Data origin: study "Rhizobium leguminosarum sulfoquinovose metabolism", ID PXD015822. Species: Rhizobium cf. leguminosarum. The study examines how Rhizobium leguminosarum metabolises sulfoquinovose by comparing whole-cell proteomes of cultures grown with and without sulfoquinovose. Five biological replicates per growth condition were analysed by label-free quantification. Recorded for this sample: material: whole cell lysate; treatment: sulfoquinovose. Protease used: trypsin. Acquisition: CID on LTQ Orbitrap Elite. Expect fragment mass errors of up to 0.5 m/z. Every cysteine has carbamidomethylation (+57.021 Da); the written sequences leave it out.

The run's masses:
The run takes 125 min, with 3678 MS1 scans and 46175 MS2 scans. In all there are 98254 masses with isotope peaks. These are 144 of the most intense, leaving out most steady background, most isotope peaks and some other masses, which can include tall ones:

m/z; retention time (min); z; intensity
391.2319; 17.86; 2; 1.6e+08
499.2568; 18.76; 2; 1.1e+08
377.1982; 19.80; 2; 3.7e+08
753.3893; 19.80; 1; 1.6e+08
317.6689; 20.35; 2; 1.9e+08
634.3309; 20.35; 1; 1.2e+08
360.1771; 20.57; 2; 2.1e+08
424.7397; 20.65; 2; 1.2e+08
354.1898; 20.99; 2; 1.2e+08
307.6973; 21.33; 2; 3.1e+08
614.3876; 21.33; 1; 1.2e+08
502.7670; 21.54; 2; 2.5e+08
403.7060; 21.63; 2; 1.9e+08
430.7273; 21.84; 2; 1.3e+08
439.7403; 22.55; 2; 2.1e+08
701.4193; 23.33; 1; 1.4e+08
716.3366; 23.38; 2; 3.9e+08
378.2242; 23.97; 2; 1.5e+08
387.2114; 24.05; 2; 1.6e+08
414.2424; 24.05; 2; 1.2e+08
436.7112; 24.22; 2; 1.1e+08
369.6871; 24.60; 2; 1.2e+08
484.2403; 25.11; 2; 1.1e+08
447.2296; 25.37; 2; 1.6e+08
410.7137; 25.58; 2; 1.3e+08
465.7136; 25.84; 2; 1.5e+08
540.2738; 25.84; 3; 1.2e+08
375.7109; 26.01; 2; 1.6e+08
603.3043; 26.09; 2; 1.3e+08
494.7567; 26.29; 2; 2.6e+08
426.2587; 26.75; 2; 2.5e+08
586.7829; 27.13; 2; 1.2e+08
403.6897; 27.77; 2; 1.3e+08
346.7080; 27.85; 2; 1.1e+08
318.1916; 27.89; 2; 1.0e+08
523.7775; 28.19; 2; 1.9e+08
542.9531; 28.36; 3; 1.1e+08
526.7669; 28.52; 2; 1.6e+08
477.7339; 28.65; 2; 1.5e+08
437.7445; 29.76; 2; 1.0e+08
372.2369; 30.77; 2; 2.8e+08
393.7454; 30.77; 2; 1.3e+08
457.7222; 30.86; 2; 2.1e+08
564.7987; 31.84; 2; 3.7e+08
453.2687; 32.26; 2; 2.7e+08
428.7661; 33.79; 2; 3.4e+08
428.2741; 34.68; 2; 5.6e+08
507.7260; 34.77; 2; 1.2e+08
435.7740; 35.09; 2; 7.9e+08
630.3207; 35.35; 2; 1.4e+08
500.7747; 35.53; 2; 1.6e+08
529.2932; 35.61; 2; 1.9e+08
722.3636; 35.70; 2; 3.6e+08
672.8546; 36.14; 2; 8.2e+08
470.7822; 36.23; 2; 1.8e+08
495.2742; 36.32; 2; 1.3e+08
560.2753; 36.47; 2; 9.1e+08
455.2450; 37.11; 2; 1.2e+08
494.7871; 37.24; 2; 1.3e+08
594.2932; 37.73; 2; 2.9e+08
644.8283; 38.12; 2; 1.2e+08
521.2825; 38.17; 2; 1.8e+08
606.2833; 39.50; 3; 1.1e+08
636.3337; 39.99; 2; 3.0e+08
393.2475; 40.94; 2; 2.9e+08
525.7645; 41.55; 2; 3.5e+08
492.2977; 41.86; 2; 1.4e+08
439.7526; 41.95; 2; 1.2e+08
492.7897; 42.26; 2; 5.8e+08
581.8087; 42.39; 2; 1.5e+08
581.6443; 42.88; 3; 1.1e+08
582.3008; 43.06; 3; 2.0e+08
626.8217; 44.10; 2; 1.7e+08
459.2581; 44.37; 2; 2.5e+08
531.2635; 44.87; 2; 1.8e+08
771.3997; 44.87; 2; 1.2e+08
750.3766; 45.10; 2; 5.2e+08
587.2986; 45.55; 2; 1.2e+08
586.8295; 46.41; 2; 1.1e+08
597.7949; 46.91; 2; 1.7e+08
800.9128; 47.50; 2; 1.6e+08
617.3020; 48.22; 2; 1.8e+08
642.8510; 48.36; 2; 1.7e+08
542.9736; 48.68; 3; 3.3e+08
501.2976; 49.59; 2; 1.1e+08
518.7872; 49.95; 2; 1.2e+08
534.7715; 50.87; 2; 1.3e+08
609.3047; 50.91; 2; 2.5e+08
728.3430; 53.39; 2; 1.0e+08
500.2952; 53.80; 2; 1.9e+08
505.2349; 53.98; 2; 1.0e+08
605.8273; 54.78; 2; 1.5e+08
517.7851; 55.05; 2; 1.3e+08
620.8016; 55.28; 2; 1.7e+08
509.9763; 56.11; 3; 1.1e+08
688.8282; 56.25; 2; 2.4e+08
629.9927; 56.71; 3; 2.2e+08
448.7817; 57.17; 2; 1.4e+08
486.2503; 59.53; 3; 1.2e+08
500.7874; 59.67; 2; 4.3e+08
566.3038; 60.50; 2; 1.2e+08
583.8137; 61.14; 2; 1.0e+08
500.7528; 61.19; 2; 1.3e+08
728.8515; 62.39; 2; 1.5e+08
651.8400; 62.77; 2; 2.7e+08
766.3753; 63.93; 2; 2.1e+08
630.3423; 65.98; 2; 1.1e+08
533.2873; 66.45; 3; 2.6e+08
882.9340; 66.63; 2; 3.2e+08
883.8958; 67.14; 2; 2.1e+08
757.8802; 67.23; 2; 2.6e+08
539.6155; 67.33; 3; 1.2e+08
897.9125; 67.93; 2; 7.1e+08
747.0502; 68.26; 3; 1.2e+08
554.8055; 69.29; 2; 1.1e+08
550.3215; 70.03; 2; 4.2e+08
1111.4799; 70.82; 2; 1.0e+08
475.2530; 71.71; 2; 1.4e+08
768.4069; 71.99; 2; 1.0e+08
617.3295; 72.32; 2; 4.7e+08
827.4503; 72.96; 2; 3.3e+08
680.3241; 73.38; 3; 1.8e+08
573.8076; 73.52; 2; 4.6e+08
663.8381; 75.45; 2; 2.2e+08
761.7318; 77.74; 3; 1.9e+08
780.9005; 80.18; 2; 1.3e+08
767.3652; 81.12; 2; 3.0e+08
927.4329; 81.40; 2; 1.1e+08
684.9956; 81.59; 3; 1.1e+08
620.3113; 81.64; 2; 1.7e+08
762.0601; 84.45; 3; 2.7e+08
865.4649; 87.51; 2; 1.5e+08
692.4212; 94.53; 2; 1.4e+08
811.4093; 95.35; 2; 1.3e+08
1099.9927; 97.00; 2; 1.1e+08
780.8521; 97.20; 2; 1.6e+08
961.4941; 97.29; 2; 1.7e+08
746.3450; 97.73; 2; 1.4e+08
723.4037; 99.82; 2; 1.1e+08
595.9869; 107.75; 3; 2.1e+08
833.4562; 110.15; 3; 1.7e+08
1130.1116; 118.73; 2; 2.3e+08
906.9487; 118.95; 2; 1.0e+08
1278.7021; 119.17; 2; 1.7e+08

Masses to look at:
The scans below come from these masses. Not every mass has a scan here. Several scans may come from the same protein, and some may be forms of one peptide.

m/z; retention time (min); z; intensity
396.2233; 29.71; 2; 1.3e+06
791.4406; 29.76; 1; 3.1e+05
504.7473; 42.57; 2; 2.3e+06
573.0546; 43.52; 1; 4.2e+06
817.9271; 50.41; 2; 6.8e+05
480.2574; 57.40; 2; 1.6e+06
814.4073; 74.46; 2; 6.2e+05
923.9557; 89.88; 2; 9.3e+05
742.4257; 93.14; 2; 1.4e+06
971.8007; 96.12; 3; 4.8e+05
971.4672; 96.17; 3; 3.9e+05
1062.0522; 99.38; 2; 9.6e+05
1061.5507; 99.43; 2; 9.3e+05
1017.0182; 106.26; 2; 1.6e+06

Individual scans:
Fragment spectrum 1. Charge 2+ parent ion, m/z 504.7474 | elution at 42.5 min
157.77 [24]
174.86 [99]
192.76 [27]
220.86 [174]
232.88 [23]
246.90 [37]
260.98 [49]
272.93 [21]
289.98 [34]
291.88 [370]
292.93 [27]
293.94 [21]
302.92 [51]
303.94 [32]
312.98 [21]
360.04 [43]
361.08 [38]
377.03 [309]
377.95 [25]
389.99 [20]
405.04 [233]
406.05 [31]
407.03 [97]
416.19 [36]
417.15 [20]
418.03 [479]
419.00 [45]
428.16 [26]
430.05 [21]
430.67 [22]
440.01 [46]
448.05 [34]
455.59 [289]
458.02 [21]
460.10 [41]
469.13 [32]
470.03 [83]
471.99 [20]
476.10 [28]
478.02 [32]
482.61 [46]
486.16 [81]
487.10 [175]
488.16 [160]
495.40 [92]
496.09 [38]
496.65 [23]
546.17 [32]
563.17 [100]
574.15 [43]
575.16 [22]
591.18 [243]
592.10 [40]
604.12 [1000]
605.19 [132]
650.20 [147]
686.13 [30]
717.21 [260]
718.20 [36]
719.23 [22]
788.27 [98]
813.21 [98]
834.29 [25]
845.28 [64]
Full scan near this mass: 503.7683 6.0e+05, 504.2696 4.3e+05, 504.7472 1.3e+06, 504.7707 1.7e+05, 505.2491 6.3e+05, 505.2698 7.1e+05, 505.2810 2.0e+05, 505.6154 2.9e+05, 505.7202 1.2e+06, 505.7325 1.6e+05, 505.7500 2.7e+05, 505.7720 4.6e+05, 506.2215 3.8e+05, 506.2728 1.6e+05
Interpretation: YGAIWGADR
Confidence: 0.99
From: dihydrouracil dehydrogenase (NAD(+)) (A4A59_25740, A0A154IDL2, Rhizobium leguminosarum)
Peak assignments: 174.86 [y1]; 220.86 [b2]; 272.93 [y2-17]; 289.98 [y2]; 291.88 [b3]; 377.03 [a4]; 405.04 [b4]; 406.05 [b4+i]; 418.03 [y4]; 419.00 [y4+i]; 495.40 [precursor-18^2]; 563.17 [a5]; 591.18 [b5]; 592.10 [b5+i]; 604.12 [y5]; 605.19 [y5+i]; 717.21 [y6]; 718.20 [y6+i]; 719.23 [b7]; 788.27 [y7]; 834.29 [b8]; 845.28 [y8]

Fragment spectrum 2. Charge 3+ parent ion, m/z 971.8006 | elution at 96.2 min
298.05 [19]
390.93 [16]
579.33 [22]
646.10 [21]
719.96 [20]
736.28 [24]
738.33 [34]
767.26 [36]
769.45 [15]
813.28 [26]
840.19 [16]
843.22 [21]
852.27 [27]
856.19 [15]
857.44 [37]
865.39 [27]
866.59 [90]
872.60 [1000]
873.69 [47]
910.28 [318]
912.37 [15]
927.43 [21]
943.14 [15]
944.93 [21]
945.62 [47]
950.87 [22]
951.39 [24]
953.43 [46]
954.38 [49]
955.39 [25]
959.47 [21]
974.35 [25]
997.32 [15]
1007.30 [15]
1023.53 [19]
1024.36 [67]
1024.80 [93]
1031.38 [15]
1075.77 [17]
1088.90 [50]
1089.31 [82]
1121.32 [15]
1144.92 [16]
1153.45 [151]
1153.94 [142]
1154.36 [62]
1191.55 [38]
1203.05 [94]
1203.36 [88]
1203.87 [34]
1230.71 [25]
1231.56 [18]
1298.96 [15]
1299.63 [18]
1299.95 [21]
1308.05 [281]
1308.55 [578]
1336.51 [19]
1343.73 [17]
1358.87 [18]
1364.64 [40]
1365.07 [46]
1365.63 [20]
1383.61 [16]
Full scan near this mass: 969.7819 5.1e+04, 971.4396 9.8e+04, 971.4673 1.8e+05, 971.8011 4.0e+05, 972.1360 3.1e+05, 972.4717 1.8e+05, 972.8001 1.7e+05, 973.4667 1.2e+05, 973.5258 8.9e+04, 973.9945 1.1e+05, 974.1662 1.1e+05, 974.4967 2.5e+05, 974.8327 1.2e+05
Interpretation: AILPLVEETGADGIELNFGCPHGMSER selected as M+1
Confidence: 0.99
From: dihydrouracil dehydrogenase (NAD(+)) (A4A59_25740, A0A154IDL2, Rhizobium leguminosarum)
Peak assignments: 579.33 [y5]; 736.28 [b7]; 767.26 [y13^2]; 813.28 [y7]; 852.27 [y15^2]; 865.39 [b8]; 866.59 [y24-18^3]; 872.60 [y24^3]; 910.28 [y16^2 or y25^3]; 945.62 [y17^2]; 1024.80 [y19^2]; 1089.31 [y20^2]; 1153.45 [y21^2]; 1191.55 [b12-18]; 1203.05 [y22^2]; 1308.55 [y24^2]; 1364.64 [y25^2]

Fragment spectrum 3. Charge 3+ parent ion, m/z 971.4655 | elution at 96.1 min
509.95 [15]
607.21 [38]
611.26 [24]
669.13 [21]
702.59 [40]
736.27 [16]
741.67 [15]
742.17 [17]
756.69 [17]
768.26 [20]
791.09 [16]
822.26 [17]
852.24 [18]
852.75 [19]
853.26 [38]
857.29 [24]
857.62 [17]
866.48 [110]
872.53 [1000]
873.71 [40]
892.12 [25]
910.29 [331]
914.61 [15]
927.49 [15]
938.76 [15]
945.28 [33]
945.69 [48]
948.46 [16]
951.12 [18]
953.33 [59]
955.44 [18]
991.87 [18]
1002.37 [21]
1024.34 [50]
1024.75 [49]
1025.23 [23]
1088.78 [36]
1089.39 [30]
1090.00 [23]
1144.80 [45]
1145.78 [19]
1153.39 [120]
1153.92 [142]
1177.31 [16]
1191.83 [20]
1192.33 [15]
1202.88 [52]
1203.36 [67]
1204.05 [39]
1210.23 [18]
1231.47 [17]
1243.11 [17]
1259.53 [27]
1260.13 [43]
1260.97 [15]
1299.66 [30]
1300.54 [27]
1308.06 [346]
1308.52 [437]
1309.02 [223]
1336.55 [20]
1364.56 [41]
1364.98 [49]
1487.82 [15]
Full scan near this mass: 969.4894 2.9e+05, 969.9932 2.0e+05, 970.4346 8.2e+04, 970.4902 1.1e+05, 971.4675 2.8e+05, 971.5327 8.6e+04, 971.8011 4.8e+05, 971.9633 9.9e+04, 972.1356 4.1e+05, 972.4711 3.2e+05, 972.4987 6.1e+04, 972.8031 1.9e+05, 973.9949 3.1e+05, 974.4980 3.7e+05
Interpretation: AILPLVEETGADGIELNFGCPHGMSER
Confidence: 0.90
From: dihydrouracil dehydrogenase (NAD(+)) (A4A59_25740, A0A154IDL2, Rhizobium leguminosarum)
Peak assignments: 866.48 [y24-18^3]; 872.53 [y24^3]; 910.29 [y16^2 or y25^3]; 945.69 [y17^2]; 1024.34 [y19^2]; 1153.92 [y21^2]; 1203.36 [y22^2]; 1259.53 [y23^2]; 1308.52 [y24^2]; 1364.98 [y25^2]

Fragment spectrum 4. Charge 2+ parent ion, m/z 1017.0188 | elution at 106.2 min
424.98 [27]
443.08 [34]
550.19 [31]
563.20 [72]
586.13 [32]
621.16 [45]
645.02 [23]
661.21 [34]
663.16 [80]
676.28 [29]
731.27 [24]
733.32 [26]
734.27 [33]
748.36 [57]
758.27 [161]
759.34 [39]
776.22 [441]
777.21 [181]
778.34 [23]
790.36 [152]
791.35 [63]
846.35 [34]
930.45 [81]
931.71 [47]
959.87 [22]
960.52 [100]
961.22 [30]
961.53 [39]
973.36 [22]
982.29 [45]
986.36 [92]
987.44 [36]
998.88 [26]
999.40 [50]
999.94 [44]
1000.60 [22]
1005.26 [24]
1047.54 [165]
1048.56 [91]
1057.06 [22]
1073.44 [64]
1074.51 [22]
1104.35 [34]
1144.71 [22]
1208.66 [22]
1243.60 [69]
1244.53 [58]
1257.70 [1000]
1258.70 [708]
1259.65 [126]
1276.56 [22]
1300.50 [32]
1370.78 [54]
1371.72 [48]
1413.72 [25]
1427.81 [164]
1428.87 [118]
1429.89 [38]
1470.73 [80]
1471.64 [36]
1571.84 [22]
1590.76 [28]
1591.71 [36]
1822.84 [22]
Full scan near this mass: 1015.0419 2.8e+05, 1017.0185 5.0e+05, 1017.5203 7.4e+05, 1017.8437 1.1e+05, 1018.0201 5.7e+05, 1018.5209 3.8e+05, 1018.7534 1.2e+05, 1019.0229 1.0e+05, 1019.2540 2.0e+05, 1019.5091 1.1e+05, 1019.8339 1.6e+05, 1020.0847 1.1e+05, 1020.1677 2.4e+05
Interpretation: DPETYGLPISGIGGITTWR
Confidence: 0.99
From: dihydrouracil dehydrogenase (NAD(+)) (A4A59_25740, A0A154IDL2, Rhizobium leguminosarum)
Peak assignments: 443.08 [b4]; 563.20 [y4]; 663.16 [b6]; 676.28 [y5]; 733.32 [y6]; 748.36 [a7]; 758.27 [b7-18]; 776.22 [b7]; 777.21 [b7+i]; 790.36 [y7]; 791.35 [y7+i]; 846.35 [y16^2]; 960.52 [y9]; 986.36 [b9]; 987.44 [b9+i]; 1047.54 [y10]; 1048.56 [y10+i]; 1073.44 [b10]; 1074.51 [b10+i]; 1243.60 [b12]; 1244.53 [b12+i]; 1257.70 [y12]; 1258.70 [y12+i]; 1300.50 [b13]; 1370.78 [y13]; 1371.72 [y13+i]; 1427.81 [y14]; 1428.87 [y14+i]; 1470.73 [b15]; 1471.64 [b15+i]; 1571.84 [b16]; 1590.76 [y15]

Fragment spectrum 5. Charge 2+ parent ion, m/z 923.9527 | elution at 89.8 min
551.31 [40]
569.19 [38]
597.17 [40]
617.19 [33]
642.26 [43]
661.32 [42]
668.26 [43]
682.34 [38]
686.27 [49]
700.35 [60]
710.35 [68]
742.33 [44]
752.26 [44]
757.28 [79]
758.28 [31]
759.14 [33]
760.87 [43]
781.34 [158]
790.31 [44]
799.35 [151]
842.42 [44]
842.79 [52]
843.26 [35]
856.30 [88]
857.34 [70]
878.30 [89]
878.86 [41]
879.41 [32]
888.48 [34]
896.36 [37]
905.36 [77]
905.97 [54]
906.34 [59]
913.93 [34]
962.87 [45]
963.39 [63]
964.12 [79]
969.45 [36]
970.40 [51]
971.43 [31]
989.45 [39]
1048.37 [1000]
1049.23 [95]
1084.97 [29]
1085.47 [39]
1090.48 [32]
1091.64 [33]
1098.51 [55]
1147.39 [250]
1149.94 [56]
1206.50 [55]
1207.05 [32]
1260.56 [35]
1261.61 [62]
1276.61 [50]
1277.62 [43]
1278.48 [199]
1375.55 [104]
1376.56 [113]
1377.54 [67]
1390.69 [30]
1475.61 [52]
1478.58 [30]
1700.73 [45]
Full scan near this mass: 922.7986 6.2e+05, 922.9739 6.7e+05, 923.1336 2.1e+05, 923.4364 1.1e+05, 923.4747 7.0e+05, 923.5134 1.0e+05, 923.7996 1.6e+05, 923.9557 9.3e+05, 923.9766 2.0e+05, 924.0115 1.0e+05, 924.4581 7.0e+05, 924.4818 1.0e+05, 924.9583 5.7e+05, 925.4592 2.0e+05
Interpretation: ALIASIMVPCEEEAWK
Confidence: 0.90
From: dihydrouracil dehydrogenase (NAD(+)) (A4A59_25740, A0A154IDL2, Rhizobium leguminosarum)
Peak assignments: 551.31 [b6-18]; 569.19 [b6]; 682.34 [b7-18]; 700.35 [b7]; 781.34 [b8-18]; 799.35 [b8]; 888.48 [y15^2]; 896.36 [b9]; 1048.37 [y8]; 1049.23 [y8+i]; 1147.39 [y9]; 1260.56 [y10-18]; 1278.48 [y10]; 1478.58 [y12]; 1700.73 [b15]

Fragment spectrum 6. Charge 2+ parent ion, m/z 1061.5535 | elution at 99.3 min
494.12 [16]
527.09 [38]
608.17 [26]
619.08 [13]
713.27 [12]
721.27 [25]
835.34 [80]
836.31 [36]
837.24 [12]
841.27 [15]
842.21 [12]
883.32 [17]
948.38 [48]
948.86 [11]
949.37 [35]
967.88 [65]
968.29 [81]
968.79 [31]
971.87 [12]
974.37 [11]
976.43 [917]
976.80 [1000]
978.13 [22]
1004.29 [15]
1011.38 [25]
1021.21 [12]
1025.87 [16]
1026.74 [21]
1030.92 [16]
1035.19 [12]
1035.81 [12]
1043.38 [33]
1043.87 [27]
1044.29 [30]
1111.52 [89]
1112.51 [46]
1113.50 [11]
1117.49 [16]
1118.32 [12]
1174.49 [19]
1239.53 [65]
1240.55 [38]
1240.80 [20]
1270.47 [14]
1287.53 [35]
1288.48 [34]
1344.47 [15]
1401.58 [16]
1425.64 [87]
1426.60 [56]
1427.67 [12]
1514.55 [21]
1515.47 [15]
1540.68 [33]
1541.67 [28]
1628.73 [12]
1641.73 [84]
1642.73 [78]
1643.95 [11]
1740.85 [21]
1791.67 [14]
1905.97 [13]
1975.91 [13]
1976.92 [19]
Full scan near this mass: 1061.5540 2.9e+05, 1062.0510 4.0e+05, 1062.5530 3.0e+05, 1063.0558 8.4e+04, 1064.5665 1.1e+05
Interpretation: AVPNVTDWQYLNLNYIAK
Confidence: 0.99
From: dihydrouracil dehydrogenase (NAD(+)) (A4A59_25740, A0A154IDL2, Rhizobium leguminosarum)
Peak assignments: 608.17 [y5]; 721.27 [y6]; 835.34 [y7]; 836.31 [y7+i]; 948.38 [y8]; 976.80 [y16^2]; 1011.38 [b9]; 1111.52 [y9]; 1112.51 [y9+i]; 1174.49 [b10]; 1239.53 [y10]; 1240.55 [y10+i]; 1287.53 [b11]; 1288.48 [b11+i]; 1401.58 [b12]; 1425.64 [y11]; 1426.60 [y11+i]; 1514.55 [b13]; 1515.47 [b13+i]; 1540.68 [y12]; 1541.67 [y12+i]; 1628.73 [b14]; 1641.73 [y13]; 1642.73 [y13+i]; 1740.85 [y14]; 1975.91 [b17]; 1976.92 [b17+i]

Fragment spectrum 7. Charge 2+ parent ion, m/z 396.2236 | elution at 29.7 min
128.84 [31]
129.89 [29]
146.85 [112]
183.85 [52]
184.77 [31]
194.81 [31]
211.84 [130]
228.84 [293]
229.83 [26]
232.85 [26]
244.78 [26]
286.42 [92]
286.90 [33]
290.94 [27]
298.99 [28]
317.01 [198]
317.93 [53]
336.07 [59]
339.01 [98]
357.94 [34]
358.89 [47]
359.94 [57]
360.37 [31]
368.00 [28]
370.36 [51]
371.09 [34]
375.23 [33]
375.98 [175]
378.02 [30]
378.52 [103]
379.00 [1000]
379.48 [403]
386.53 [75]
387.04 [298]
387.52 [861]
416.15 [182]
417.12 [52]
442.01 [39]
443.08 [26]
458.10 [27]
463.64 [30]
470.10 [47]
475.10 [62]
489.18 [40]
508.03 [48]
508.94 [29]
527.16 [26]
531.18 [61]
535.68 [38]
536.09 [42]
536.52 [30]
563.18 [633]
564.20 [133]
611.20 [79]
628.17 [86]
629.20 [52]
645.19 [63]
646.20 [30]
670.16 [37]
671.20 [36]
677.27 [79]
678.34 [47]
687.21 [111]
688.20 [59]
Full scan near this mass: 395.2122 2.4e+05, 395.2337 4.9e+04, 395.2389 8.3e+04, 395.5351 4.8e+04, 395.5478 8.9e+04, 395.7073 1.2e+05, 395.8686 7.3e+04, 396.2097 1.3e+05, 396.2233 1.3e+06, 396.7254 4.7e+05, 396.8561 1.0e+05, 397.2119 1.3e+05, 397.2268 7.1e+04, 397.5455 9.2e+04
Interpretation: NNFVGIK
Confidence: 0.98
From: dihydrouracil dehydrogenase (NAD(+)) (A4A59_25740, A0A154IDL2, Rhizobium leguminosarum)
Peak assignments: 146.85 [y1]; 211.84 [b2-17]; 228.84 [b2]; 317.01 [y3]; 339.01 [y6^2]; 357.94 [b3-18]; 358.89 [b3-17]; 375.98 [b3]; 387.52 [precursor-18^2]; 416.15 [y4]; 417.12 [y4+i]; 458.10 [b4-17]; 475.10 [b4]; 563.18 [y5]; 564.20 [y5+i]; 628.17 [b6-17]; 645.19 [b6]; 646.20 [b6+i]; 677.27 [y6]

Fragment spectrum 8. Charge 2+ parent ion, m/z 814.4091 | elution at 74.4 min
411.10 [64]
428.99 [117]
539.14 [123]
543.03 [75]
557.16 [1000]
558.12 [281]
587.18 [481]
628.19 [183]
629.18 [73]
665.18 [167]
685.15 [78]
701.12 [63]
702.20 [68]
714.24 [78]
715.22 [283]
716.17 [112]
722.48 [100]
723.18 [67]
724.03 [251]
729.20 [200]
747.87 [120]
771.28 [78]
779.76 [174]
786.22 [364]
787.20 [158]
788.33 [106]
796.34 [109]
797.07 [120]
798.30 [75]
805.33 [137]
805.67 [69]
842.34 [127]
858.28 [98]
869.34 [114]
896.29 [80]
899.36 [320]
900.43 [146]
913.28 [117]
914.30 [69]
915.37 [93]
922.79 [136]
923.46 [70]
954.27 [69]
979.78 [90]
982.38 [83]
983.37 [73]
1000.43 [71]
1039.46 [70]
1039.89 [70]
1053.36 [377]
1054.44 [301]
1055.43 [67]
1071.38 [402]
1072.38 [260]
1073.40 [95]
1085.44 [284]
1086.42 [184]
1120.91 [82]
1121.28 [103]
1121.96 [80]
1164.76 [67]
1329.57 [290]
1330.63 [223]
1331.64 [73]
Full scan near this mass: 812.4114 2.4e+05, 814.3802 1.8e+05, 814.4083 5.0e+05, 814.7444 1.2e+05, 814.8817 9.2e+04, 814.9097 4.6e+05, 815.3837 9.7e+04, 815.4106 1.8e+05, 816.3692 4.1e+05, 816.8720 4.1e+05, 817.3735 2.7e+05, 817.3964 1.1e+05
Interpretation: SPNPFWLASAPPTDK
Confidence: 0.99
From: dihydrouracil dehydrogenase (NAD(+)) (A4A59_25740, A0A154IDL2, Rhizobium leguminosarum)
Peak assignments: 539.14 [y5-18]; 557.16 [y5]; 558.12 [y5+i]; 628.19 [y6]; 629.18 [y6+i]; 665.18 [y12^2]; 701.12 [a6]; 715.22 [y7]; 716.17 [y7+i]; 722.48 [y13^2]; 729.20 [b6]; 786.22 [y8]; 787.20 [y8+i]; 805.33 [precursor-18^2]; 842.34 [b7]; 896.29 [b8-17]; 899.36 [y9]; 900.43 [y9+i]; 913.28 [b8]; 914.30 [b8+i]; 982.38 [b9-18]; 1000.43 [b9]; 1053.36 [b10-18]; 1054.44 [b10-18+i]; 1071.38 [b10]; 1072.38 [b10+i]; 1085.44 [y10]; 1086.42 [y10+i]; 1329.57 [y12]; 1330.63 [y12+i]

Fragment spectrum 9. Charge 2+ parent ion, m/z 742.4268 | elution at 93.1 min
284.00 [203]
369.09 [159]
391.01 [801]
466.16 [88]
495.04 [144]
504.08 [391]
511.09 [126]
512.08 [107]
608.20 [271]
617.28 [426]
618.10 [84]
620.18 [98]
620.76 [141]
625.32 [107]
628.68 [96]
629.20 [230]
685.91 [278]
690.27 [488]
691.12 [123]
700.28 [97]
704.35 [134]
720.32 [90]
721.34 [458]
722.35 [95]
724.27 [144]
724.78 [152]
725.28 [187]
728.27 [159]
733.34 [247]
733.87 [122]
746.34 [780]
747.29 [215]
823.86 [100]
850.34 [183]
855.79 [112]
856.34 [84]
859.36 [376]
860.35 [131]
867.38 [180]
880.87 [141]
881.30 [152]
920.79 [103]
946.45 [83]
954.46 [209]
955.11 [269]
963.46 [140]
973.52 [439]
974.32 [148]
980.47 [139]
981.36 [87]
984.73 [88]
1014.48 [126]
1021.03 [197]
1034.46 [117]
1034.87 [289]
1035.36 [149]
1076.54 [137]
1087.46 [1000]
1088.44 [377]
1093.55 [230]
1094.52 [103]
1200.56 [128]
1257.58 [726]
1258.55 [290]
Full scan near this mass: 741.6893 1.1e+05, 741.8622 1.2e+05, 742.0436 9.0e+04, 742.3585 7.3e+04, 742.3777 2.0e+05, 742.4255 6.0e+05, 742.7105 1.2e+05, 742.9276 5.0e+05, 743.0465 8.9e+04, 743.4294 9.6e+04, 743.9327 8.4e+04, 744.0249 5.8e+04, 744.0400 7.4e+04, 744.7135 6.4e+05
Interpretation: LLGLNNIELITDR
Confidence: 0.99
From: dihydrouracil dehydrogenase (NAD(+)) (A4A59_25740, A0A154IDL2, Rhizobium leguminosarum)
Peak assignments: 284.00 [b3]; 369.09 [a4]; 391.01 [y3]; 504.08 [y4]; 511.09 [b5]; 608.20 [b6-17]; 617.28 [y5]; 618.10 [y5+i]; 625.32 [b6]; 629.20 [y11^2]; 685.91 [y12^2]; 720.32 [b7-18]; 721.34 [b7-17]; 722.35 [b7-17+i]; 728.27 [y6-18]; 733.34 [precursor-18^2]; 746.34 [y6]; 747.29 [y6+i]; 850.34 [b8-17]; 859.36 [y7]; 860.35 [y7+i]; 867.38 [b8]; 963.46 [b9-17]; 973.52 [y8]; 974.32 [y8+i]; 980.47 [b9]; 981.36 [b9+i]; 1076.54 [b10-17]; 1087.46 [y9]; 1088.44 [y9+i]; 1093.55 [b10]; 1094.52 [b10+i]; 1200.56 [y10]; 1257.58 [y11]; 1258.55 [y11+i]

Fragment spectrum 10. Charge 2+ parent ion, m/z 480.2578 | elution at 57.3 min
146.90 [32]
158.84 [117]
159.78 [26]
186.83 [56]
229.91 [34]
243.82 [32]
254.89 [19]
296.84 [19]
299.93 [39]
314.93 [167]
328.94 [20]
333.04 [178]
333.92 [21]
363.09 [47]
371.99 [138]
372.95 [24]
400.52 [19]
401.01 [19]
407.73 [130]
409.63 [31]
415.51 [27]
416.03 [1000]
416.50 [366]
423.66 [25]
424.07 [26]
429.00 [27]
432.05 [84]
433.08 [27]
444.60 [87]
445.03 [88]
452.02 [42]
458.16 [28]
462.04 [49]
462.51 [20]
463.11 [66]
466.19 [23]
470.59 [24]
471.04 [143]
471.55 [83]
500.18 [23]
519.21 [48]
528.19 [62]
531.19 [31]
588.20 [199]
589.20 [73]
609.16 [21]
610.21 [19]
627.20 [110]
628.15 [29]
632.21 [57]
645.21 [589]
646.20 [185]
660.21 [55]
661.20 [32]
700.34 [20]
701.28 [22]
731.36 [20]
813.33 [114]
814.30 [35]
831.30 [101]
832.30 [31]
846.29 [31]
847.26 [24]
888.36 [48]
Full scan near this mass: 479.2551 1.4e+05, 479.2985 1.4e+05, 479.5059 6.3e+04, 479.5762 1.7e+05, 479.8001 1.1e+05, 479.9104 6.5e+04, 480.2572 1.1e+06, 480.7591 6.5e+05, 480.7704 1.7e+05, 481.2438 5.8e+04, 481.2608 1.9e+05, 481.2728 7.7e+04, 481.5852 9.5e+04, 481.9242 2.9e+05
Interpretation: AGWGGVVWK
Confidence: 0.99
From: dihydrouracil dehydrogenase (NAD(+)) (A4A59_25740, A0A154IDL2, Rhizobium leguminosarum)
Peak assignments: 146.90 [y1]; 158.84 [immonium W]; 314.93 [b3]; 333.04 [y2]; 371.99 [b4]; 372.95 [b4+i]; 416.03 [y7^2]; 429.00 [b5]; 432.05 [y3]; 433.08 [y3+i]; 445.03 [y8^2]; 471.04 [precursor-18^2]; 528.19 [b6]; 531.19 [y4]; 588.20 [y5]; 589.20 [y5+i]; 609.16 [b7-18]; 627.20 [b7]; 645.21 [y6]; 646.20 [y6+i]; 813.33 [b8]; 831.30 [y7]; 832.30 [y7+i]; 888.36 [y8]

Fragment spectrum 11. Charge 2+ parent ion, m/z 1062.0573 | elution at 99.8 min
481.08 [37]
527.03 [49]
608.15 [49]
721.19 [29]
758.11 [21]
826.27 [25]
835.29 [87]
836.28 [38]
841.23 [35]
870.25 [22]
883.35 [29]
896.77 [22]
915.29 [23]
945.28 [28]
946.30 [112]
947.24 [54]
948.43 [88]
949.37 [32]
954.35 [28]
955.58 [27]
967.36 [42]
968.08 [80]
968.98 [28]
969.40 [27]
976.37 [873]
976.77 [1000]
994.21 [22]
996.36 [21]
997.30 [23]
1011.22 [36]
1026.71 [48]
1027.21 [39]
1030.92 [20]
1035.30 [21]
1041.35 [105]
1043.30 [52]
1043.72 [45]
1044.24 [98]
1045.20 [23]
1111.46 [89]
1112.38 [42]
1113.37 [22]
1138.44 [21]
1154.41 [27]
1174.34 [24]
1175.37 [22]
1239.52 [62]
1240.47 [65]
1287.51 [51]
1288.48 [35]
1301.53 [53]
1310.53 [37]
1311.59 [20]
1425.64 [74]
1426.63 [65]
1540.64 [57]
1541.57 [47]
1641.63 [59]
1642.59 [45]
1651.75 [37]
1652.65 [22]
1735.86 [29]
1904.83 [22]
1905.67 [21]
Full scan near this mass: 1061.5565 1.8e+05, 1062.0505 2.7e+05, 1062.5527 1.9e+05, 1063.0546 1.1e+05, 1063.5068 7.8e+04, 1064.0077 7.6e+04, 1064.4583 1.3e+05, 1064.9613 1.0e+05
Interpretation: AVPNVTDWQYLNLNYIAK selected as M+1
Confidence: 0.99
From: dihydrouracil dehydrogenase (NAD(+)) (A4A59_25740, A0A154IDL2, Rhizobium leguminosarum)
Peak assignments: 481.08 [b5]; 608.15 [y5]; 721.19 [y6]; 835.29 [y7]; 836.28 [y7+i]; 883.35 [b8]; 948.43 [y8]; 949.37 [y8+i]; 976.77 [y16^2]; 1011.22 [b9]; 1111.46 [y9]; 1112.38 [y9+i]; 1174.34 [b10]; 1239.52 [y10]; 1287.51 [b11]; 1288.48 [b11+i]; 1425.64 [y11]; 1426.63 [y11+i]; 1540.64 [y12]; 1541.57 [y12+i]; 1641.63 [y13]; 1642.59 [y13+i]; 1904.83 [b16]; 1905.67 [b16+i]

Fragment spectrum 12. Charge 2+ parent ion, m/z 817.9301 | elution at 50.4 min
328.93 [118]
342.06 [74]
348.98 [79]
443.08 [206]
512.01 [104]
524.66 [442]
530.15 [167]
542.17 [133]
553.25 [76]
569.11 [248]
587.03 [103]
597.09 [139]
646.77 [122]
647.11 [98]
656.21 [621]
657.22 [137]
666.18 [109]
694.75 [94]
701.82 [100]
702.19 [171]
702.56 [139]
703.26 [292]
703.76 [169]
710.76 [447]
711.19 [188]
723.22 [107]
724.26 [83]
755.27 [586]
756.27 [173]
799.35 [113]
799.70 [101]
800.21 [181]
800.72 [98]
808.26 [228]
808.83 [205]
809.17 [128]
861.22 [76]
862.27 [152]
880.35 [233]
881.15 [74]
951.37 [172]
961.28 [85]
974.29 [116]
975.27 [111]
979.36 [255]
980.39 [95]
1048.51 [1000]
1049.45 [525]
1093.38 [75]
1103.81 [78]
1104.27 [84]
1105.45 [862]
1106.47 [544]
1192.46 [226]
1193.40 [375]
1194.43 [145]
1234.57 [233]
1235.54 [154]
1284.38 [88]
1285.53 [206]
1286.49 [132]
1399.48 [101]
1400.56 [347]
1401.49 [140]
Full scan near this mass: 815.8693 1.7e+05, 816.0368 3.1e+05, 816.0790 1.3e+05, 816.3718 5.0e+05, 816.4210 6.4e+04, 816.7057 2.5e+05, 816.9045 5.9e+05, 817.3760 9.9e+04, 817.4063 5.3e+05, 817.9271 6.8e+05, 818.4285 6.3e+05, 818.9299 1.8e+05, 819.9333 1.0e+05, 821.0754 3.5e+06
Interpretation: TLGEEGPPVVNVNGPR
Confidence: 0.99
From: dihydrouracil dehydrogenase (NAD(+)) (A4A59_25740, A0A154IDL2, Rhizobium leguminosarum)
Peak assignments: 328.93 [y3]; 443.08 [y4]; 512.01 [b5-18]; 524.66 [y10^2]; 530.15 [b5]; 542.17 [y5]; 553.25 [y11^2]; 569.11 [b6-18]; 587.03 [b6]; 656.21 [y6]; 657.22 [y6+i]; 666.18 [b7-18]; 710.76 [y14^2]; 755.27 [y7]; 756.27 [y7+i]; 808.83 [precursor-18^2]; 862.27 [b9-18]; 880.35 [b9]; 951.37 [y9]; 961.28 [b10-18]; 979.36 [b10]; 980.39 [b10+i]; 1048.51 [y10]; 1049.45 [y10+i]; 1093.38 [b11]; 1105.45 [y11]; 1106.47 [y11+i]; 1192.46 [b12]; 1234.57 [y12]; 1235.54 [y12+i]

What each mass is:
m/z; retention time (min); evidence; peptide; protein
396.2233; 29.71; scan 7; NNFVGIK; dihydrouracil dehydrogenase (NAD(+)) (A0A154IDL2)
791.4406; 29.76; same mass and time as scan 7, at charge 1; NNFVGIK; dihydrouracil dehydrogenase (NAD(+)) (A0A154IDL2)
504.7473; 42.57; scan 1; YGAIWGADR; dihydrouracil dehydrogenase (NAD(+)) (A0A154IDL2)
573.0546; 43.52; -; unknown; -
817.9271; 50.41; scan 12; TLGEEGPPVVNVNGPR; dihydrouracil dehydrogenase (NAD(+)) (A0A154IDL2)
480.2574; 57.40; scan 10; AGWGGVVWK; dihydrouracil dehydrogenase (NAD(+)) (A0A154IDL2)
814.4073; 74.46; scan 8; SPNPFWLASAPPTDK; dihydrouracil dehydrogenase (NAD(+)) (A0A154IDL2)
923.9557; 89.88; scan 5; ALIASIMVPCEEEAWK; dihydrouracil dehydrogenase (NAD(+)) (A0A154IDL2)
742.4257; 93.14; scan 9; LLGLNNIELITDR; dihydrouracil dehydrogenase (NAD(+)) (A0A154IDL2)
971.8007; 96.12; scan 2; AILPLVEETGADGIELNFGCPHGMSER selected as M+1; dihydrouracil dehydrogenase (NAD(+)) (A0A154IDL2)
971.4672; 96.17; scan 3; AILPLVEETGADGIELNFGCPHGMSER; dihydrouracil dehydrogenase (NAD(+)) (A0A154IDL2)
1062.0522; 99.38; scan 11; AVPNVTDWQYLNLNYIAK selected as M+1; dihydrouracil dehydrogenase (NAD(+)) (A0A154IDL2)
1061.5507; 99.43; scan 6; AVPNVTDWQYLNLNYIAK; dihydrouracil dehydrogenase (NAD(+)) (A0A154IDL2)
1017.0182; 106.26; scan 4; DPETYGLPISGIGGITTWR; dihydrouracil dehydrogenase (NAD(+)) (A0A154IDL2)

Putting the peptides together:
- Scans 1, 2, 3, 4, 5, 6, 7, 8, 9, 10, 11 and 12: 10 peptides of dihydrouracil dehydrogenase (NAD(+)) (A4A59_25740, A0A154IDL2, Rhizobium leguminosarum). These scans cover residues 6-27, 37-70, 72-84, 104-146, 251-269 and 322-339 of its 437 residues.